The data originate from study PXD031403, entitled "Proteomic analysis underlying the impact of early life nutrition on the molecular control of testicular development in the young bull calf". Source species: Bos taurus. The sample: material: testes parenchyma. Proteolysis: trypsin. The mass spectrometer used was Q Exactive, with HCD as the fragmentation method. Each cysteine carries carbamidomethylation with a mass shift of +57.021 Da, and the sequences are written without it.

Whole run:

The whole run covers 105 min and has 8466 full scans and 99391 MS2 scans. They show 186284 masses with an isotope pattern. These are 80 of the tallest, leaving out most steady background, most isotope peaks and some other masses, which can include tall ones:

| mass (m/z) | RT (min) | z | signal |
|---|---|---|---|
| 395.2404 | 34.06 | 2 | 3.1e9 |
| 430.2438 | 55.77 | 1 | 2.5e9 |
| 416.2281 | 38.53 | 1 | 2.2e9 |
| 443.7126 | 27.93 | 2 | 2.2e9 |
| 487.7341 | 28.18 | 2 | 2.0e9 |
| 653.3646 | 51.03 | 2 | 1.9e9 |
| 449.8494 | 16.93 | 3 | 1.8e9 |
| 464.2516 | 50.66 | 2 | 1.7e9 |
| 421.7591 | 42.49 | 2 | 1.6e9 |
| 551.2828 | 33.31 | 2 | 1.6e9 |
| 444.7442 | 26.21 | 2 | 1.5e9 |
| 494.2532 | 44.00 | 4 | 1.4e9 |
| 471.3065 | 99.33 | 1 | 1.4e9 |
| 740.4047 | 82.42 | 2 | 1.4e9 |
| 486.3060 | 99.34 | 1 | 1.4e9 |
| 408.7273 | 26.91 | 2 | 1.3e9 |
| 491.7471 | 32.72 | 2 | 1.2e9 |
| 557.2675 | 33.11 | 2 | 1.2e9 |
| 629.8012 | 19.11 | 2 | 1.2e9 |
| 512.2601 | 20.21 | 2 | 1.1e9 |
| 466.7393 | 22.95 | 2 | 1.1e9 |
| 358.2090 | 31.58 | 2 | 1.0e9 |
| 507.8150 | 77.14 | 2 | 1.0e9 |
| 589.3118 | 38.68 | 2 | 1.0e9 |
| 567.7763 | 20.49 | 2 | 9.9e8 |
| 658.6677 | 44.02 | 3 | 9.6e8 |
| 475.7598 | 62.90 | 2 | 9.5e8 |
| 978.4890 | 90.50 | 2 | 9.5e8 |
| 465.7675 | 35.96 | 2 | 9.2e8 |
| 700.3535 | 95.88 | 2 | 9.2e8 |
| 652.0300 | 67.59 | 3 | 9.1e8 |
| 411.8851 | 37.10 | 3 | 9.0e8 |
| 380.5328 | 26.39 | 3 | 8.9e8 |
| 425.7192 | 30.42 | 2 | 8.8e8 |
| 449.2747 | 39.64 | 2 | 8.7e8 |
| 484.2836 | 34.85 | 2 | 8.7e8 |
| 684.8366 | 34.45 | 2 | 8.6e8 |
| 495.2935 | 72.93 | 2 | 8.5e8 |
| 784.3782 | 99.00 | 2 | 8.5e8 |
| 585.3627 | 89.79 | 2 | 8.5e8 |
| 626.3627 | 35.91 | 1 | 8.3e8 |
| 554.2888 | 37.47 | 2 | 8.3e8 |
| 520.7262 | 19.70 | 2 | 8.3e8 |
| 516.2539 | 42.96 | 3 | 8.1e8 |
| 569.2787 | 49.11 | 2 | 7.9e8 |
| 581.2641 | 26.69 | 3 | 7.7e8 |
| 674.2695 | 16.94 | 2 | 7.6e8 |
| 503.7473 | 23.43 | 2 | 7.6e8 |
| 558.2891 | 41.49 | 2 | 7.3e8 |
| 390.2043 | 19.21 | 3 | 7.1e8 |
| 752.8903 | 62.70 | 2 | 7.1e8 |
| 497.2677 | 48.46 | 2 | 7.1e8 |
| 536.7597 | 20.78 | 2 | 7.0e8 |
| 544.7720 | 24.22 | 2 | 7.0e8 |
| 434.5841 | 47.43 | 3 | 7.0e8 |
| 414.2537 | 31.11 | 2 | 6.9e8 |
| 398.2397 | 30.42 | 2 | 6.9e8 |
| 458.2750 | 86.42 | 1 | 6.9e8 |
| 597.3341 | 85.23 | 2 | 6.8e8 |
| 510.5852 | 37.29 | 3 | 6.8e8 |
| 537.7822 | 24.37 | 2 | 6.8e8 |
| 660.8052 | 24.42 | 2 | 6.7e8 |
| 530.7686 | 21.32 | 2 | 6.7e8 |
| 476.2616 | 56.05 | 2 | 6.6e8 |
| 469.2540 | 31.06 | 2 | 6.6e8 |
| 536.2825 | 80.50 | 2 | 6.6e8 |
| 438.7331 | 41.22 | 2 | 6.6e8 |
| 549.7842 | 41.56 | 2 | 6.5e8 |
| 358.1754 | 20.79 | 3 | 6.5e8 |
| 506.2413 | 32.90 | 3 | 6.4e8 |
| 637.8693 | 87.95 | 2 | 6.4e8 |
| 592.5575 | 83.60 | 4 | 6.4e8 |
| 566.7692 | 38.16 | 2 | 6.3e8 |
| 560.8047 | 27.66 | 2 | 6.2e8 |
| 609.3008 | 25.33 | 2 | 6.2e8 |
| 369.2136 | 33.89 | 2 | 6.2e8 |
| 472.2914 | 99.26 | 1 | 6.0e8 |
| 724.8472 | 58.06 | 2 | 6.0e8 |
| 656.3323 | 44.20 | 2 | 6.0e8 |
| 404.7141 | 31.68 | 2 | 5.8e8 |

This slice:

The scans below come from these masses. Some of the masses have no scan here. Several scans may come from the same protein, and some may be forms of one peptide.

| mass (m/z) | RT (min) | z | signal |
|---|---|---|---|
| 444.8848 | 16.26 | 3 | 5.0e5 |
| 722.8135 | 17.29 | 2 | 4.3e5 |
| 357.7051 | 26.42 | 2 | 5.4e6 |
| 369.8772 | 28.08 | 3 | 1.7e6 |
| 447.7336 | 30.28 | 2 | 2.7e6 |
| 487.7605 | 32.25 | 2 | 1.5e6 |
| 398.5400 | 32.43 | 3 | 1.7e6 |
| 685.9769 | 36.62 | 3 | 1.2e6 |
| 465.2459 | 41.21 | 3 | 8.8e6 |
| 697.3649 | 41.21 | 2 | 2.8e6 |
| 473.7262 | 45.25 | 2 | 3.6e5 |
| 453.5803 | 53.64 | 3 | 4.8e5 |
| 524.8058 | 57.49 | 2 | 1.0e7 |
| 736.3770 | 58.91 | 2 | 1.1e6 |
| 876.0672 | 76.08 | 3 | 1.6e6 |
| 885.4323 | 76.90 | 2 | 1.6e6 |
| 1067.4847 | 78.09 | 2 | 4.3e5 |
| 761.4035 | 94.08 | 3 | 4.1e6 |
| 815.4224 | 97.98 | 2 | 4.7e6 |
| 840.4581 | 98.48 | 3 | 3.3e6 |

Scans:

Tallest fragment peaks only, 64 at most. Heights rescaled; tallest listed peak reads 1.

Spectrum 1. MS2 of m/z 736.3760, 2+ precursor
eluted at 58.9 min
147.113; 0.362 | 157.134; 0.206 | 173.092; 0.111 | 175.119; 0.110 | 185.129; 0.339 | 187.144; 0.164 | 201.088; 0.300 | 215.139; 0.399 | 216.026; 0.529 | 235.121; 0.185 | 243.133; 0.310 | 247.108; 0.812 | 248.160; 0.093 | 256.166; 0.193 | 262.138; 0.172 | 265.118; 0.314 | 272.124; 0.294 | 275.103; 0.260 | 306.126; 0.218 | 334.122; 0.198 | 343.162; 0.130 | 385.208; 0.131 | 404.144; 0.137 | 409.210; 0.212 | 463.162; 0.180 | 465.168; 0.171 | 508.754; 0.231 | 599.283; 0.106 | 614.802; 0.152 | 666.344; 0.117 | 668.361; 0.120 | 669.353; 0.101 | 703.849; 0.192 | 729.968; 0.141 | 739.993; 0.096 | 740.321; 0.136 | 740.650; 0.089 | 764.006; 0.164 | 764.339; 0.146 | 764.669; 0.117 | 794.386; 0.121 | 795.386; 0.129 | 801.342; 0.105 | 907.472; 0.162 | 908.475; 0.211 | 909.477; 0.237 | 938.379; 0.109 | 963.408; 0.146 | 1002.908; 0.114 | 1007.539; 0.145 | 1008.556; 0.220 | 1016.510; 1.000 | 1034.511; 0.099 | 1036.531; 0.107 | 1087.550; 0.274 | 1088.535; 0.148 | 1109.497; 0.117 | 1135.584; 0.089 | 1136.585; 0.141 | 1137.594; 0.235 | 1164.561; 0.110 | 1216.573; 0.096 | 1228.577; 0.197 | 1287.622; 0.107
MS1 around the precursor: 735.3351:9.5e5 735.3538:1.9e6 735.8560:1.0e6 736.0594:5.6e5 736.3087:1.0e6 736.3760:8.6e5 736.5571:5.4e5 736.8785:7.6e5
Assignments: y_1 +K 147.113; y_9 1016.510; y_9^2 508.754; y_10 +A 1087.550; y_12 +AE 1287.622; b_2 +AL 185.129; b_3 +A 256.166; b_4 +E 385.208; a_2 157.134; internal-AEA 272.124
Best match: ALAEAPDVEAQMVK (0.90)
Source protein: Elongation factor 1-gamma (TUT1, A0A3Q1MNQ1)
Apparently also in the isolation window: M[Oxidation]WEVLESTTQTK, charge 2, m/z 734.85; its peaks: y_2 248.160; b_2 334.122; b_3 463.162; y_7 794.386; y_8 907.472; y_10 1135.584

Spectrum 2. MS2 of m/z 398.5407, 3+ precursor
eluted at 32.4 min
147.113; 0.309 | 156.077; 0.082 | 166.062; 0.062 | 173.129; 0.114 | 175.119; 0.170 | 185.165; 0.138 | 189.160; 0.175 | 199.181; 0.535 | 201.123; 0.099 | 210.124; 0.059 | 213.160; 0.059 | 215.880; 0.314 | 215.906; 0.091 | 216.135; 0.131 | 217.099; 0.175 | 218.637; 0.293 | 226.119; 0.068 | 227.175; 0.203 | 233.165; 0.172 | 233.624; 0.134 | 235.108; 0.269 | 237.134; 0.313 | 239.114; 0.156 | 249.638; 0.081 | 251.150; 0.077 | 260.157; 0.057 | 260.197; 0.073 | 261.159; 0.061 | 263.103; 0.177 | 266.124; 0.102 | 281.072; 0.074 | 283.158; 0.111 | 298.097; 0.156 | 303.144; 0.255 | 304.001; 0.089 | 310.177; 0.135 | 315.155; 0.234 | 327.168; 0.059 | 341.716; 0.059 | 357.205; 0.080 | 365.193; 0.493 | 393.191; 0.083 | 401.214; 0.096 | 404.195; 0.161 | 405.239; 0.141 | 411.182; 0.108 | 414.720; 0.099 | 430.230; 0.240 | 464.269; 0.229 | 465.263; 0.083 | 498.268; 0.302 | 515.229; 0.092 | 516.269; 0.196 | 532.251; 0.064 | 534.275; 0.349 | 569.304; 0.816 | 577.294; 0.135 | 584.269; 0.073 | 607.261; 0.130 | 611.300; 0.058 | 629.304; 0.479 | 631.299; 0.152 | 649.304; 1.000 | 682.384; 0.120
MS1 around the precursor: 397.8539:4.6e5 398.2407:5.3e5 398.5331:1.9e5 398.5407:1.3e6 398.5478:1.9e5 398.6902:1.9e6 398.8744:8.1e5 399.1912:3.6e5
Assignments: y_2 +HF 303.144; y_3 +T 404.195; y_4 +Q 532.251; y_5 +P 629.304; y_5^2 315.155; b_2 +VH 237.134; b_3 +Q 365.193; b_5^2 +VT 283.158; y_4-17 515.229; internal-TPQ 327.168
Best match: VHQVTPQTHF (0.99)
Source protein: PITH domain-containing protein 1 (PITHD1, A5PK88)

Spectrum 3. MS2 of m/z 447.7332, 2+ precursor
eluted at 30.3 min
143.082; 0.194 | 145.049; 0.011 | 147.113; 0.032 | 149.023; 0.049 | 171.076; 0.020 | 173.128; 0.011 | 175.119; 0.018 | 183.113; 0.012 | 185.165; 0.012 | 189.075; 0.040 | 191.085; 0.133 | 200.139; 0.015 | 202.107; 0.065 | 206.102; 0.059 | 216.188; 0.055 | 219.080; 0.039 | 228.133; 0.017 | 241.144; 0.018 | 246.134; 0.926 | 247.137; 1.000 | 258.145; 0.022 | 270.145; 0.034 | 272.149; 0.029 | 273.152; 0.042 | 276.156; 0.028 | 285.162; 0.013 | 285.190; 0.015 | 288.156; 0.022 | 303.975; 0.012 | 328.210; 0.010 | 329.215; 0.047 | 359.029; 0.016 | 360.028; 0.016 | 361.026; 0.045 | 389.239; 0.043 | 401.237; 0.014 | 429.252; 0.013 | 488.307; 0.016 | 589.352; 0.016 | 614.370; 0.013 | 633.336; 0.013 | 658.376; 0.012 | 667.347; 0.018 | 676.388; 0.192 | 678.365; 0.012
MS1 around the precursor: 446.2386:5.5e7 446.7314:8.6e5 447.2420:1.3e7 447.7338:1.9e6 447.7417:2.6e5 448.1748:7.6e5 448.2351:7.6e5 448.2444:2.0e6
Assignments: y_1 +K 147.113; y_2 +E 276.156; y_3 +I 389.239; y_4 +V 488.307; y_5 +T 589.352; y_6 +S 676.388; b_2 +SM 219.080; y_2-18 258.145; y_6-18 658.376; a_2 191.085
Best match: SMSTVIEK (0.95)
Source protein: Plasma membrane calcium-transporting ATPase 4 (ATP2B4, D3K0R6)

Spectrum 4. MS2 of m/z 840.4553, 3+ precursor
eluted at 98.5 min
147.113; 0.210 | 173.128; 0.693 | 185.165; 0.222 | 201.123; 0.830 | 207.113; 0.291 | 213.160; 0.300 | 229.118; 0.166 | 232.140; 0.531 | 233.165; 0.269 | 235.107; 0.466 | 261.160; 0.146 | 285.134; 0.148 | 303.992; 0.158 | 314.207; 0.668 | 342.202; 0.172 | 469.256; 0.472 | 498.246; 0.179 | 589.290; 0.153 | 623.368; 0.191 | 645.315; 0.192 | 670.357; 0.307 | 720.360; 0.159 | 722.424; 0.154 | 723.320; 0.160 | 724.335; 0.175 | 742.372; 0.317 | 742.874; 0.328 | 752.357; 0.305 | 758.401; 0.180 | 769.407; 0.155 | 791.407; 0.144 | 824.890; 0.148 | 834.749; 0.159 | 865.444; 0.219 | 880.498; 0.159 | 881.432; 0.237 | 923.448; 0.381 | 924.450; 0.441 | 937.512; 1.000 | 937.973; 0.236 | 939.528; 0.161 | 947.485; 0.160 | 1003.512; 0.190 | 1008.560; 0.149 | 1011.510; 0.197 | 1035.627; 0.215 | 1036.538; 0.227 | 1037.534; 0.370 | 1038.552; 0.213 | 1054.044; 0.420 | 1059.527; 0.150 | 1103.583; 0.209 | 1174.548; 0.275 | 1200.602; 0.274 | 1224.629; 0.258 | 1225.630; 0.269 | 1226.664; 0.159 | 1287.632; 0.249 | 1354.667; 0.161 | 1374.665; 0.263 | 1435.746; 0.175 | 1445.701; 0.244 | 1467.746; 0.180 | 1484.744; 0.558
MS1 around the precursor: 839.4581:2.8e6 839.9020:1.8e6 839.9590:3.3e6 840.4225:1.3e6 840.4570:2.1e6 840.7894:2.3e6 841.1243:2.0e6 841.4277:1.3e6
Assignments: no assignments
Best match: unassigned

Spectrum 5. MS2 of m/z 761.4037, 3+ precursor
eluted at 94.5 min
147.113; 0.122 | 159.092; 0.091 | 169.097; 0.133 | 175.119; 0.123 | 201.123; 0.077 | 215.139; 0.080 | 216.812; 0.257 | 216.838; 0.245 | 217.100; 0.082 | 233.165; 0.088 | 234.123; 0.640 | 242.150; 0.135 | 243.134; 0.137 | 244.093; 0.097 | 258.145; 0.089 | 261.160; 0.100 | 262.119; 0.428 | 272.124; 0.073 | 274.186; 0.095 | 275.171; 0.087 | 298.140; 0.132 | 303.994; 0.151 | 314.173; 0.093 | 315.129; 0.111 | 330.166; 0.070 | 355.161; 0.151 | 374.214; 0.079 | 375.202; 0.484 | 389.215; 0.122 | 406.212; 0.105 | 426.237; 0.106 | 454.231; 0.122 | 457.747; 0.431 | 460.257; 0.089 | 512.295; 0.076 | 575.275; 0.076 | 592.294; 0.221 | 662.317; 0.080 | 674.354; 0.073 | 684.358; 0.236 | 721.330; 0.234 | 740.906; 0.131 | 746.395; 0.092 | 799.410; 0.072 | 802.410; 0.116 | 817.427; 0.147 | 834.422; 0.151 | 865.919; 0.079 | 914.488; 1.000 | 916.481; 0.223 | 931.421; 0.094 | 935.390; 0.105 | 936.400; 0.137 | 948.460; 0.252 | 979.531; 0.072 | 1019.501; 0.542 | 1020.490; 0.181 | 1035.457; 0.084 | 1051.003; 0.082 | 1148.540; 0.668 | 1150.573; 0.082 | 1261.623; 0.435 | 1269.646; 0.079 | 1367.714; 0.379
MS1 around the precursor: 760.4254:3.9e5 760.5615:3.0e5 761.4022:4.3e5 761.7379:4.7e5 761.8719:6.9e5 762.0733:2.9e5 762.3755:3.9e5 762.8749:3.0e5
Assignments: y_1 +R 175.119; y_4 +SLH 512.295; y_6 +YA 746.395; y_7 +A 817.427; y_8 +P 914.488; y_8^2 457.747; y_13 1367.714; y_13^2 684.358; y_14^2 +I 740.906; b_3 +VDG 272.124; b_7 674.354; b_8 +Q 802.410; b_13 1269.646; internal-DGA 244.093; internal-PAE 298.140; internal-DGAA 315.129; internal-PAEG 355.161; internal-PAEGV 454.231; internal-AFLQ 460.257
Best match: VDGAAFLQIPAEGVPAYASLHR (0.90)
Source protein: TRPM8 channel-associated factor 2 (TCAF2, A6QLU7)

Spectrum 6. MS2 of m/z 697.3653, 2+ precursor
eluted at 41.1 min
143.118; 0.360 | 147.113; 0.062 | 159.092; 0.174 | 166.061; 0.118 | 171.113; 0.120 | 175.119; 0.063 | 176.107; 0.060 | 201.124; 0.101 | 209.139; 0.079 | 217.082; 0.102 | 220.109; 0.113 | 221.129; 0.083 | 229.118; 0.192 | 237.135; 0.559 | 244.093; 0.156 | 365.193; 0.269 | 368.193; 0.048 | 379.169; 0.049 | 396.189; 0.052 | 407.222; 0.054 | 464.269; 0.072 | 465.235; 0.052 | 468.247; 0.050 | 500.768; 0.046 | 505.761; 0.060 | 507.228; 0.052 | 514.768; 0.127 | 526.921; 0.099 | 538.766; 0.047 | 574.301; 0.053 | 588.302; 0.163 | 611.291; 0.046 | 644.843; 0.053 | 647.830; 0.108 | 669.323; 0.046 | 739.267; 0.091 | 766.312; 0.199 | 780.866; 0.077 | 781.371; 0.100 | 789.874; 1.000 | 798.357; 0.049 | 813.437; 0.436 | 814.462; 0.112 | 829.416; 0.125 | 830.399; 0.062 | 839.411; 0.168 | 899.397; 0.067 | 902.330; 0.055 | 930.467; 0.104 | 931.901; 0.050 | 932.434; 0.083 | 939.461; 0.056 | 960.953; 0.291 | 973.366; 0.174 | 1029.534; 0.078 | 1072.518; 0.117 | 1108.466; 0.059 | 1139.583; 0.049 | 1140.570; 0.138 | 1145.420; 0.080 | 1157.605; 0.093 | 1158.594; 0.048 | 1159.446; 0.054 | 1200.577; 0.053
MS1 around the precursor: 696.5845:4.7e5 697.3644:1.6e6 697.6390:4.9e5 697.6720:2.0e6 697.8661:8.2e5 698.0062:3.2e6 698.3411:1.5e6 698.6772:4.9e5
Against scan 2, the neutral mass is about 200.12 Da heavier. The peaks in common include that scan's b_2 and b_3. Shifted by that mass: scan 2's y_5 to 829.416 (y_7 here).
Assignments: y_7 829.416; y_8 +T 930.467; y_9 +V 1029.534; y_10 +Q 1157.605; y_11^2 +H 647.830; b_2 +VH 237.135; b_3 +Q 365.193; b_9^2 514.768; b_10^2 +F 588.302; b_11^2 +I 644.843; y_2-18 201.124; y_10-18 1139.583; y_10-17 1140.570; b_9-18^2 505.761; a_2 209.139; internal-PQTHF 611.291
Best match: VHQVTPQTHFIS (0.99)
Source protein: PITH domain-containing protein 1 (PITHD1, A5PK88)

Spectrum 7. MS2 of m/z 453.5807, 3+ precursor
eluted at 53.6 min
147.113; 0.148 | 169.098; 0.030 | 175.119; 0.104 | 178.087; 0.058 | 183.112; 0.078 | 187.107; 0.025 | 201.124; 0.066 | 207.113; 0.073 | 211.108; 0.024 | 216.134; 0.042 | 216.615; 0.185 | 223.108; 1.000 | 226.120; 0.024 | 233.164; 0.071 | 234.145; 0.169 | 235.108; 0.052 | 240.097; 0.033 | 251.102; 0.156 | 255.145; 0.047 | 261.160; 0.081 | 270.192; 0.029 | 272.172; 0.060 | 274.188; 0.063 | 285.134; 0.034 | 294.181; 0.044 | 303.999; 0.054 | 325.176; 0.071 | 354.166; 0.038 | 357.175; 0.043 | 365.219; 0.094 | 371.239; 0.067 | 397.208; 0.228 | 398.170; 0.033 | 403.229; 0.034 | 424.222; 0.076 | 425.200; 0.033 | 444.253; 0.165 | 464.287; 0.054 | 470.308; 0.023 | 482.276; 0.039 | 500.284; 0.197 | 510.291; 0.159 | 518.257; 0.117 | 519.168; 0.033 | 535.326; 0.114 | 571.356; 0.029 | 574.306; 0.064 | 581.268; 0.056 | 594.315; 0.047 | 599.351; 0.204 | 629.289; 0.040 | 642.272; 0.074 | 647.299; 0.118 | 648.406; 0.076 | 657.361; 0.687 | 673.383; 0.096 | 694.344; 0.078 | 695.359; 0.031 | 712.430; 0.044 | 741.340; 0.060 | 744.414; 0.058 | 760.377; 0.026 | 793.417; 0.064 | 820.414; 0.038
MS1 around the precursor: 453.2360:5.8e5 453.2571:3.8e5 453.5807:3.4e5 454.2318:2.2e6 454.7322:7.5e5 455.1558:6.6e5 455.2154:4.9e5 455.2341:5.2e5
Assignments: y_1 +R 175.119; y_2 +V 274.188; y_3 +E 403.229; y_4 +D 518.257; y_5 +E 647.299; y_6 +L 760.377; b_2 +IR 270.192; b_4 +VT 470.308; b_5 +E 599.351; b_6 +L 712.430; y_5-18 629.289; a_5 571.356
Best match: IRVTELEDEVR (0.90)
Source protein: WD repeat-containing protein 18 (WDR18, Q3SZD4)

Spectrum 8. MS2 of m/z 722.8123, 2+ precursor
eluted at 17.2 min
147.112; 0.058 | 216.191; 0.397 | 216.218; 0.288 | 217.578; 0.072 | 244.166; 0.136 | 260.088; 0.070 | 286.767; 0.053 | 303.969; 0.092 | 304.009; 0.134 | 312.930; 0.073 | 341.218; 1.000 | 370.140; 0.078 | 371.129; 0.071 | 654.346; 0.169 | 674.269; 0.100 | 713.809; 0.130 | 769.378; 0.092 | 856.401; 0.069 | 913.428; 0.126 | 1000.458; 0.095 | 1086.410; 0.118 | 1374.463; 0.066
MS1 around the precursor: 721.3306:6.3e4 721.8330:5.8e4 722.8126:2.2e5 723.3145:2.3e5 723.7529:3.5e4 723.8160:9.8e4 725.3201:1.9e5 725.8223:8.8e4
Assignments: y_1 +K 147.112; y_2 +P 244.166; y_3 +P 341.218; y_6 +PTD 654.346; y_7 +D 769.378; y_8 +S 856.401; y_9 +G 913.428; y_10 +S 1000.458; b_4-18 370.140; p-18^2 713.809; internal-GSD 260.088
Best match: QGSDGSGSDPTDPPK (0.99)
Source protein: LOC514011 protein (LOC514011, A6QPL1)

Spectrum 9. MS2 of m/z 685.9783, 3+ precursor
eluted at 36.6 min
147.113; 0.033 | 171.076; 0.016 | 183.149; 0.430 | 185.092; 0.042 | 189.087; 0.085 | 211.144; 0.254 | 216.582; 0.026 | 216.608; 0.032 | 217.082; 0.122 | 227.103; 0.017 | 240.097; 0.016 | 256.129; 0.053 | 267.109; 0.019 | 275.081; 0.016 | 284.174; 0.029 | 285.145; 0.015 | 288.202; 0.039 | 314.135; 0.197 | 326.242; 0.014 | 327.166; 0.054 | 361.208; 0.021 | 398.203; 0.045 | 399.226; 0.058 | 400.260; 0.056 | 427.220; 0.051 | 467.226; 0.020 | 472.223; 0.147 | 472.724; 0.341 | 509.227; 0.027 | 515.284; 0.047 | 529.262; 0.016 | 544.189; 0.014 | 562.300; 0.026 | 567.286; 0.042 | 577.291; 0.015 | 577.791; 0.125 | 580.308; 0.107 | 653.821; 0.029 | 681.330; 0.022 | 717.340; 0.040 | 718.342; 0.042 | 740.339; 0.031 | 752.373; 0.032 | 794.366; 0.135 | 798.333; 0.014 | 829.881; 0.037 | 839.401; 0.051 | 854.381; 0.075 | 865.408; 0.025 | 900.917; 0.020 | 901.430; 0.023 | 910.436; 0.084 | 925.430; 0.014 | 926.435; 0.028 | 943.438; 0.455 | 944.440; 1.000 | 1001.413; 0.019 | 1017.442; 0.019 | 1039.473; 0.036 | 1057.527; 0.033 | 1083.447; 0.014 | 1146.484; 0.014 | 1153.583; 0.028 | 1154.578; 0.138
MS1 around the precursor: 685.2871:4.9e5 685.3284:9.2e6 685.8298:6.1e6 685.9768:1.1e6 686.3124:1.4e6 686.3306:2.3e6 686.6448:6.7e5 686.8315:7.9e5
Assignments: y_1 +K 147.113; y_2 +H 284.174; y_5 +PAD 567.286; y_6 +N 681.330; y_7 +A 752.373; y_8 +S 839.401; y_9 +A 910.436; y_10 +E 1039.473; b_2 +HE 267.109; b_4 +VT 467.226; b_5 +I 580.308; b_6 +C 740.339; b_7 +N 854.381; b_8 +Y 1017.442; b_8^2 509.227; b_9 +E 1146.484; b_5-18 562.300
Best match: HEVTICNYEASANPADHK (0.90)
Source protein: PITH domain-containing protein 1 (PITHD1, A5PK88)

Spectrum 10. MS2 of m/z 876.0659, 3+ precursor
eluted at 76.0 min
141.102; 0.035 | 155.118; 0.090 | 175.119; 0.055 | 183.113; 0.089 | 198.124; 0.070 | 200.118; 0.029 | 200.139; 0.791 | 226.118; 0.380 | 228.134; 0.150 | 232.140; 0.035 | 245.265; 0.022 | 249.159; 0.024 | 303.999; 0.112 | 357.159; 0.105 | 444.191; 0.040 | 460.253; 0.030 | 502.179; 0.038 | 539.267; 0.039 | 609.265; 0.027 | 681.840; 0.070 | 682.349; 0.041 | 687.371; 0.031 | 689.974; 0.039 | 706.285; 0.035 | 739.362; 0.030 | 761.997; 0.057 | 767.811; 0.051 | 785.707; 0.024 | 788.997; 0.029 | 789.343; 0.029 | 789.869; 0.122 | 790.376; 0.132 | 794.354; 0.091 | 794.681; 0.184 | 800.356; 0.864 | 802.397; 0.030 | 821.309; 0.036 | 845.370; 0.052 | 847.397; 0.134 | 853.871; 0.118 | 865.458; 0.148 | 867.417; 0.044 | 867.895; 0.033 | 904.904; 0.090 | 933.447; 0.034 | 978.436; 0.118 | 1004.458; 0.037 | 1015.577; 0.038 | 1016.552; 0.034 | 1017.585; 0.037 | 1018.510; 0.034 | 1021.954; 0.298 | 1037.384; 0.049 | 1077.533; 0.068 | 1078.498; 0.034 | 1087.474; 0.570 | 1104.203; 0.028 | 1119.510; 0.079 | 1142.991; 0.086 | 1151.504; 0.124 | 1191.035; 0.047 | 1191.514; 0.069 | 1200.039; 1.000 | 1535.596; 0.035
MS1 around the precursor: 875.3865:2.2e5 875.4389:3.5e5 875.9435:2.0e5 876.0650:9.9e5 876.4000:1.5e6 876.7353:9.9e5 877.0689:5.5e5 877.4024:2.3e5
Assignments: y_1 +R 175.119; y_7 865.458; y_9 +PD 1077.533; y_9^2 539.267; y_11^2 +RE 681.840; y_12^2 +D 739.362; y_13^2 +T 789.869; y_14^2 +D 847.397; y_15^2 +D 904.904; y_16^2 +F 978.436; y_17^2 +S 1021.954; y_18^2 +M 1087.474; y_19^2 +Q 1151.504; y_20^2 +P 1200.039; y_20^3 800.356; b_2 +NI 228.134; y_19-17^2 1142.991; y_20-18^2 1191.035; y_20-17^2 1191.514; a_2 200.139; internal-PQ-28 198.124; internal-PQ 226.118; internal-PQM 357.159; internal-PQMS 444.191; internal-PQMSFD 706.285; y_13^2+i 790.376
Best match: NIPQMSFDDTDREPDQTFSLNR (0.99)
Source protein: PITH domain-containing protein 1 (PITHD1, A5PK88)
Apparently also in the isolation window: DAEDAMDAMDGAVLDGR, charge 2, m/z 876.37; its peaks: y_2 232.140; y_4 460.253; b_5 502.179; y_9 933.447; y_11 1119.510

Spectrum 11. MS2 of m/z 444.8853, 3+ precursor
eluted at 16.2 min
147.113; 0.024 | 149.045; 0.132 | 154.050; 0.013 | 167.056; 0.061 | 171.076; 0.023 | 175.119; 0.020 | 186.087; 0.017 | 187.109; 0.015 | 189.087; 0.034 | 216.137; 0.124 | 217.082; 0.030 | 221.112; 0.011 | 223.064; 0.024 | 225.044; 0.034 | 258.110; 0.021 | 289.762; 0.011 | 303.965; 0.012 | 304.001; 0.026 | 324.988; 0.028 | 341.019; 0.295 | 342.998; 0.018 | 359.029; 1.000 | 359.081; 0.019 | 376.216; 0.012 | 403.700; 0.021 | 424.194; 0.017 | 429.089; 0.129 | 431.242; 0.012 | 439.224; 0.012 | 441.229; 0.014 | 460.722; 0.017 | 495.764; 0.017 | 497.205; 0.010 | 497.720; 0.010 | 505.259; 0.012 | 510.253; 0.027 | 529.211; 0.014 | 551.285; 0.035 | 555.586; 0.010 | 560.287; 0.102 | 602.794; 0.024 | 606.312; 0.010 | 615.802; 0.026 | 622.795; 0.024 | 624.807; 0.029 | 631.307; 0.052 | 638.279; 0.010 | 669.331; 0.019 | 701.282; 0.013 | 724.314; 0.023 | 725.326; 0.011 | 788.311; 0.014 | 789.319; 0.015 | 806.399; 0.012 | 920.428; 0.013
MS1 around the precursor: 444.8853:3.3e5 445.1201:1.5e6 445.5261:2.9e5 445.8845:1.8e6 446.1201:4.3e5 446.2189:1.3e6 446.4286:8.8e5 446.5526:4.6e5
Assignments: y_1 +R 175.119; y_3 +HE 441.229; y_3^2 221.112; y_5 +DL 669.331; y_6 +H 806.399; y_6^2 403.700; y_7 +N 920.428; y_7^2 460.722; y_8^2 +V 510.253; y_10^2 +GQ 602.794; y_11^2 +G 631.307; b_3 +AGG 186.087; y_3-17 424.194; y_11-17^2 622.795
Best match: AGGQVNHDLHER (0.90)
Source protein: Midasin (MDN1, A0AAA9TK27)

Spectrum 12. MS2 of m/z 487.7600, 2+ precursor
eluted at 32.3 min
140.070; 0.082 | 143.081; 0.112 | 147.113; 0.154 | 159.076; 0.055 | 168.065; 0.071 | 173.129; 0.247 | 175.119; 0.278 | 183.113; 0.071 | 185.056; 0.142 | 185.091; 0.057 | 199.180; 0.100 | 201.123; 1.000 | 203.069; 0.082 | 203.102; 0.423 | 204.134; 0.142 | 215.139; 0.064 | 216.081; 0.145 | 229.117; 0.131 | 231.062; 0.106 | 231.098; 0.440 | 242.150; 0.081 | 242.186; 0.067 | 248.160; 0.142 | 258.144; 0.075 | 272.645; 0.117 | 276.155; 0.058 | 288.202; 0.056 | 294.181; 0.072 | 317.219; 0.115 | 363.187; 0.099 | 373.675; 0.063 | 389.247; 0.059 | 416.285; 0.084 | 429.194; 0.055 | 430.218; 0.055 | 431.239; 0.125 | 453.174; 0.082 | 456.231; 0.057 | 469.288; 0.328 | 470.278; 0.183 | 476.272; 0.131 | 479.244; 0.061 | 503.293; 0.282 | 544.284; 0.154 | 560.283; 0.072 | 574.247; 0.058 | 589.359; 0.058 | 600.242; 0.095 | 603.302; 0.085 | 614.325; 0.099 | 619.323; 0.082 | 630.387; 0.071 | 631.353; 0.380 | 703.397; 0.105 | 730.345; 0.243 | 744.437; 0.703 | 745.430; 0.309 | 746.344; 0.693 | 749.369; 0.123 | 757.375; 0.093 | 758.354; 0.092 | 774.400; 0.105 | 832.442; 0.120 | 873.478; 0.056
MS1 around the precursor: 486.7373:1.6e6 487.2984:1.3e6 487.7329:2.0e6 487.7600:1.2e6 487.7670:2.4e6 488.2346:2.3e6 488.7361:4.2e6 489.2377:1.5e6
Assignments: y_1 +K 147.113; y_2 +T 248.160; y_3 +D 363.187; y_4 +I 476.272; y_5 +I 589.359; y_6 +N 703.397; y_7 +E 832.442; b_2 +AA 143.081; p-17^2 479.244
Best match: AAENIIDTK (0.90)
Source protein: Polymerase (RNA) I polypeptide E, 53kDa (POLR1E, Q3SZ29)

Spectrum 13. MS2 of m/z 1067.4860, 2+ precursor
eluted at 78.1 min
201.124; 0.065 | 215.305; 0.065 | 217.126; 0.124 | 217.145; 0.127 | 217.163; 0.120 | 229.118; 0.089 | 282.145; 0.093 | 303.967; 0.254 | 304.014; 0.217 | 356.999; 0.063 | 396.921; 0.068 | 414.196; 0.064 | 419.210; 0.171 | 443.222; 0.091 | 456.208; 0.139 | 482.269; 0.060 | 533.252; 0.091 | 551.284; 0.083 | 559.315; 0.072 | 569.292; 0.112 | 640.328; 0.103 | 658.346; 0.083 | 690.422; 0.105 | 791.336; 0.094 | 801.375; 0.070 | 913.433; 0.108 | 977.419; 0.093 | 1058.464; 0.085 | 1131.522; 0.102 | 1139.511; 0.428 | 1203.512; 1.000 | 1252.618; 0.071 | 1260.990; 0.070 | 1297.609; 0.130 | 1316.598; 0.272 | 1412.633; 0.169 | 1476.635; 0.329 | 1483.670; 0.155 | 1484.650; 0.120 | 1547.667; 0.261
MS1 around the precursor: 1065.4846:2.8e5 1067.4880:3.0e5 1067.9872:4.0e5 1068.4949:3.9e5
Assignments: y_3 +PM[Oxidation]R 419.210; y_4 +N 533.252; y_6 +EE 791.336; y_7 +W 977.419; y_9 +PE 1203.512; y_10 +L 1316.598; y_11 +C 1476.635; y_12 +A 1547.667; b_2 +EV 229.118; b_7 658.346; y_9-64 1139.511; y_11-64 1412.633; y_12-64 1483.670; b_3-18 282.145; b_5-18 456.208; b_6-18 569.292; b_7-18 640.328; a_2 201.124
Best match: EVASSLACLPEWEENPM[Oxidation]R (0.99)
Source protein: TRPM8 channel-associated factor 2 (TCAF2, A6QLU7)

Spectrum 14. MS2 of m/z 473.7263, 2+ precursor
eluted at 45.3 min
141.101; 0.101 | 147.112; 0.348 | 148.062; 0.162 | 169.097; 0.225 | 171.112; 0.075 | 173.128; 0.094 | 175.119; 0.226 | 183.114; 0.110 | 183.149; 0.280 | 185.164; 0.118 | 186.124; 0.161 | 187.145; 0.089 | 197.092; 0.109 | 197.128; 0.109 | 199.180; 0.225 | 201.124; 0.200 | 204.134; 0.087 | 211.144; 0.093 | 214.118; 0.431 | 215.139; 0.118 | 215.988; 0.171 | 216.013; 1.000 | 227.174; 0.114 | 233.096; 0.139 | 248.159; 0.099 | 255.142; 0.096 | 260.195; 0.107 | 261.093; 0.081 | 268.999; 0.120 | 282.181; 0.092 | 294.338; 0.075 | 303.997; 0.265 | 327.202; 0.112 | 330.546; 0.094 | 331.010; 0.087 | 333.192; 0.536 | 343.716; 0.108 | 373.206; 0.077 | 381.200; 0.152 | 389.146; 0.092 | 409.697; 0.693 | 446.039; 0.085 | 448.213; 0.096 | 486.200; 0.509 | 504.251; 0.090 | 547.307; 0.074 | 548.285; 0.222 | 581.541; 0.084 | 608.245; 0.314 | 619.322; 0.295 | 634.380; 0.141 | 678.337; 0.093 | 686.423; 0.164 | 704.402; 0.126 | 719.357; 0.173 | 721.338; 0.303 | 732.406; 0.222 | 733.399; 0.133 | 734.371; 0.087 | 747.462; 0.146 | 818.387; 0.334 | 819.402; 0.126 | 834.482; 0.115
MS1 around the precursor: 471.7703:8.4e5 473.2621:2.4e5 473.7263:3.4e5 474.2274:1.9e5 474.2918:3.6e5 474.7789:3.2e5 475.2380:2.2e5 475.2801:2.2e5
Assignments: y_1 +K 147.112; y_2 +W 333.192; y_3 +D 448.213; y_4 +C 608.245; y_5 +L 721.338; y_6 +P 818.387; y_6^2 409.697; internal-APL 282.181; internal-LCD 389.146; internal-PLCD 486.200
Best match: GAPLCDWK (0.95)
Source protein: TRPM8 channel-associated factor 2 (TCAF2, A6QLU7)
Apparently also in the isolation window: VNLAMNVGK, charge 2, m/z 473.26; its peaks: y_2 204.134; b_2 214.118; b_3 327.202; y_5 548.285; y_6 619.322; y_7 732.406

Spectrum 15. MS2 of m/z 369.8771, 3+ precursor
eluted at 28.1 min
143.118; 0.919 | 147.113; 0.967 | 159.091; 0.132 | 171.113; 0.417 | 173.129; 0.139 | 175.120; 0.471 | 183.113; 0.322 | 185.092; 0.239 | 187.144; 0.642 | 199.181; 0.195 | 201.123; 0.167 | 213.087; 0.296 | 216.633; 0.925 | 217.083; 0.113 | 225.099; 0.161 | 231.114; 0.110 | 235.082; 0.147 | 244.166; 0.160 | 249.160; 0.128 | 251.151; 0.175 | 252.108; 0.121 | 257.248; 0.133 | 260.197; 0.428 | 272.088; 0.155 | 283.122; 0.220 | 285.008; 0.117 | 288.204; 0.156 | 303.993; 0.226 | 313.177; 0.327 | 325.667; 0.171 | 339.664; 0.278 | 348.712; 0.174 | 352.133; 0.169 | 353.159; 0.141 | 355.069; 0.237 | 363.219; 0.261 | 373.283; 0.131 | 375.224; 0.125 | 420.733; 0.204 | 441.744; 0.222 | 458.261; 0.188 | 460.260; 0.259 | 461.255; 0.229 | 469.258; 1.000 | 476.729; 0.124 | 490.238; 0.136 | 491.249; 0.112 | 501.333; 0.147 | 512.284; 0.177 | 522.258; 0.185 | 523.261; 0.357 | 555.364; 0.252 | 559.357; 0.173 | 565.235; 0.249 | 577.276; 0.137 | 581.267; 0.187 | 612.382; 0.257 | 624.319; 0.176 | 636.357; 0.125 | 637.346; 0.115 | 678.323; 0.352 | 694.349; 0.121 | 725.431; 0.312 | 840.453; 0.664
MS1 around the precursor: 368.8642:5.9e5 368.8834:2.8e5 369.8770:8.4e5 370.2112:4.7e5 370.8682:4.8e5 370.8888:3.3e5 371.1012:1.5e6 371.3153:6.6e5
Assignments: y_1 +K 147.113; y_2 +I 260.197; y_3 +L 373.283; y_3^2 187.144; y_6 +SHQ 725.431; y_6^2 363.219; y_7 +D 840.453; y_7^2 420.733; y_8^2 +P 469.258; y_8^3 313.177; b_2 +VA 171.113; a_2 143.118; internal-SHQ 353.159; internal-PDSHQ 565.235; internal-PDSHQL 678.323
Best match: VAPDSHQLIK (0.99)
Source protein: Elongation factor 1-gamma (TUT1, A0A3Q1MNQ1)

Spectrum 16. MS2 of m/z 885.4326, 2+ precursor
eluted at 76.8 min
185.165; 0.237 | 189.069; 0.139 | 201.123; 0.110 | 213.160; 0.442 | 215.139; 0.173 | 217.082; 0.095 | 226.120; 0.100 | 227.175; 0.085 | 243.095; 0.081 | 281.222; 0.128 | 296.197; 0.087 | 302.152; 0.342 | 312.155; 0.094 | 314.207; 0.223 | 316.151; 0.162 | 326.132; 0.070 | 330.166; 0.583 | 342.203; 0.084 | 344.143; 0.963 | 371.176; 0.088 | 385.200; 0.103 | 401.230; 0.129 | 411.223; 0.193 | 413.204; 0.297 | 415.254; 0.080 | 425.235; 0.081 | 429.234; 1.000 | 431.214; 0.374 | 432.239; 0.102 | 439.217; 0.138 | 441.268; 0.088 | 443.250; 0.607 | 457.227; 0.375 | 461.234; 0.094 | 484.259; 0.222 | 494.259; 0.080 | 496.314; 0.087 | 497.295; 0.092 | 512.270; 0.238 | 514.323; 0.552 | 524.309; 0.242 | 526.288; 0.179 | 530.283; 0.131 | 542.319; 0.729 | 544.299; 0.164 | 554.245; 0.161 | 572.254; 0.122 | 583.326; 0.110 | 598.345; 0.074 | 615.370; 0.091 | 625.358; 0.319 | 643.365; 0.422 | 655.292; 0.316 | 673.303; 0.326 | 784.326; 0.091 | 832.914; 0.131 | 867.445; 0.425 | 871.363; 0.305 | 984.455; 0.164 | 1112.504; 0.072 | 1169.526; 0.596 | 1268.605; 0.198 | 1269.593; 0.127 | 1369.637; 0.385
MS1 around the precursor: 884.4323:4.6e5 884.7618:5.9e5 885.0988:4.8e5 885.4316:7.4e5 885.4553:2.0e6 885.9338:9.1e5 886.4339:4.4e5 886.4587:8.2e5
Assignments: y_4 461.234; y_6 +CY 784.326; y_7 +S 871.363; y_8 +L 984.455; y_9 +Q 1112.504; y_10 +G 1169.526; y_11 +V 1268.605; y_12 +T 1369.637; b_2 +GM 189.069; b_3 +L 302.152; y_2-17 201.123; b_5-18 484.259; b_6-18 583.326
Best match: GMLVTVGQLSCYDQAK (0.99)
Source protein: Mitochondrial dicarboxylate carrier (SLC25A10, F1MBS4)

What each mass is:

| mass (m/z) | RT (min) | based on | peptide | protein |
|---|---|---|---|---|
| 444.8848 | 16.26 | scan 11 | AGGQVNHDLHER | MDN1 |
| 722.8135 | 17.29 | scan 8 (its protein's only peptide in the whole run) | QGSDGSGSDPTDPPK | LOC514011 protein (A6QPL1) (rests on one peptide) |
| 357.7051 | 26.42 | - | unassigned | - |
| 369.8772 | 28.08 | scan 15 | VAPDSHQLIK | TUT1 |
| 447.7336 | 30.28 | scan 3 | SMSTVIEK | ATP2B4 |
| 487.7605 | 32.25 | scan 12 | AAENIIDTK | POLR1E |
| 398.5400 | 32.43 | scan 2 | VHQVTPQTHF | PITHD1 |
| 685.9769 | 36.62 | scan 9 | HEVTICNYEASANPADHK | PITHD1 |
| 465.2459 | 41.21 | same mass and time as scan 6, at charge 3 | VHQVTPQTHFIS | PITHD1 |
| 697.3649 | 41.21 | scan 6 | VHQVTPQTHFIS | PITHD1 |
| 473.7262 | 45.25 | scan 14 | GAPLCDWK | TCAF2 |
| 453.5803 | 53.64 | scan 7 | IRVTELEDEVR | WDR18 |
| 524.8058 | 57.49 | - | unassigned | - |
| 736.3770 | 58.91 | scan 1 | ALAEAPDVEAQMVK | TUT1 |
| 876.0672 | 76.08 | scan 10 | NIPQMSFDDTDREPDQTFSLNR | PITHD1 |
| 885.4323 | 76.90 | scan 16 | GMLVTVGQLSCYDQAK | SLC25A10 |
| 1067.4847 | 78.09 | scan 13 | EVASSLACLPEWEENPM[Oxidation]R | TCAF2 |
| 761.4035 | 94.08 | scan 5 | VDGAAFLQIPAEGVPAYASLHR | TCAF2 |
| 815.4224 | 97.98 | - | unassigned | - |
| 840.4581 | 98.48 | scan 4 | unassigned | - |

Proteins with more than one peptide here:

- Scans 1 and 15: 2 peptides of Elongation factor 1-gamma (TUT1, A0A3Q1MNQ1). These scans cover residues 142-165 of its 1353 residues.
- Scans 2, 6, 9 and 10: 4 peptides of PITH domain-containing protein 1 (PITHD1, A5PK88). These scans cover residues 110-131 and 182-211 of its 211 residues.
- Scans 5, 13 and 14: 3 peptides of TRPM8 channel-associated factor 2 (TCAF2, A6QLU7). These scans cover residues 442-463, 817-824 and 894-911 of its 914 residues.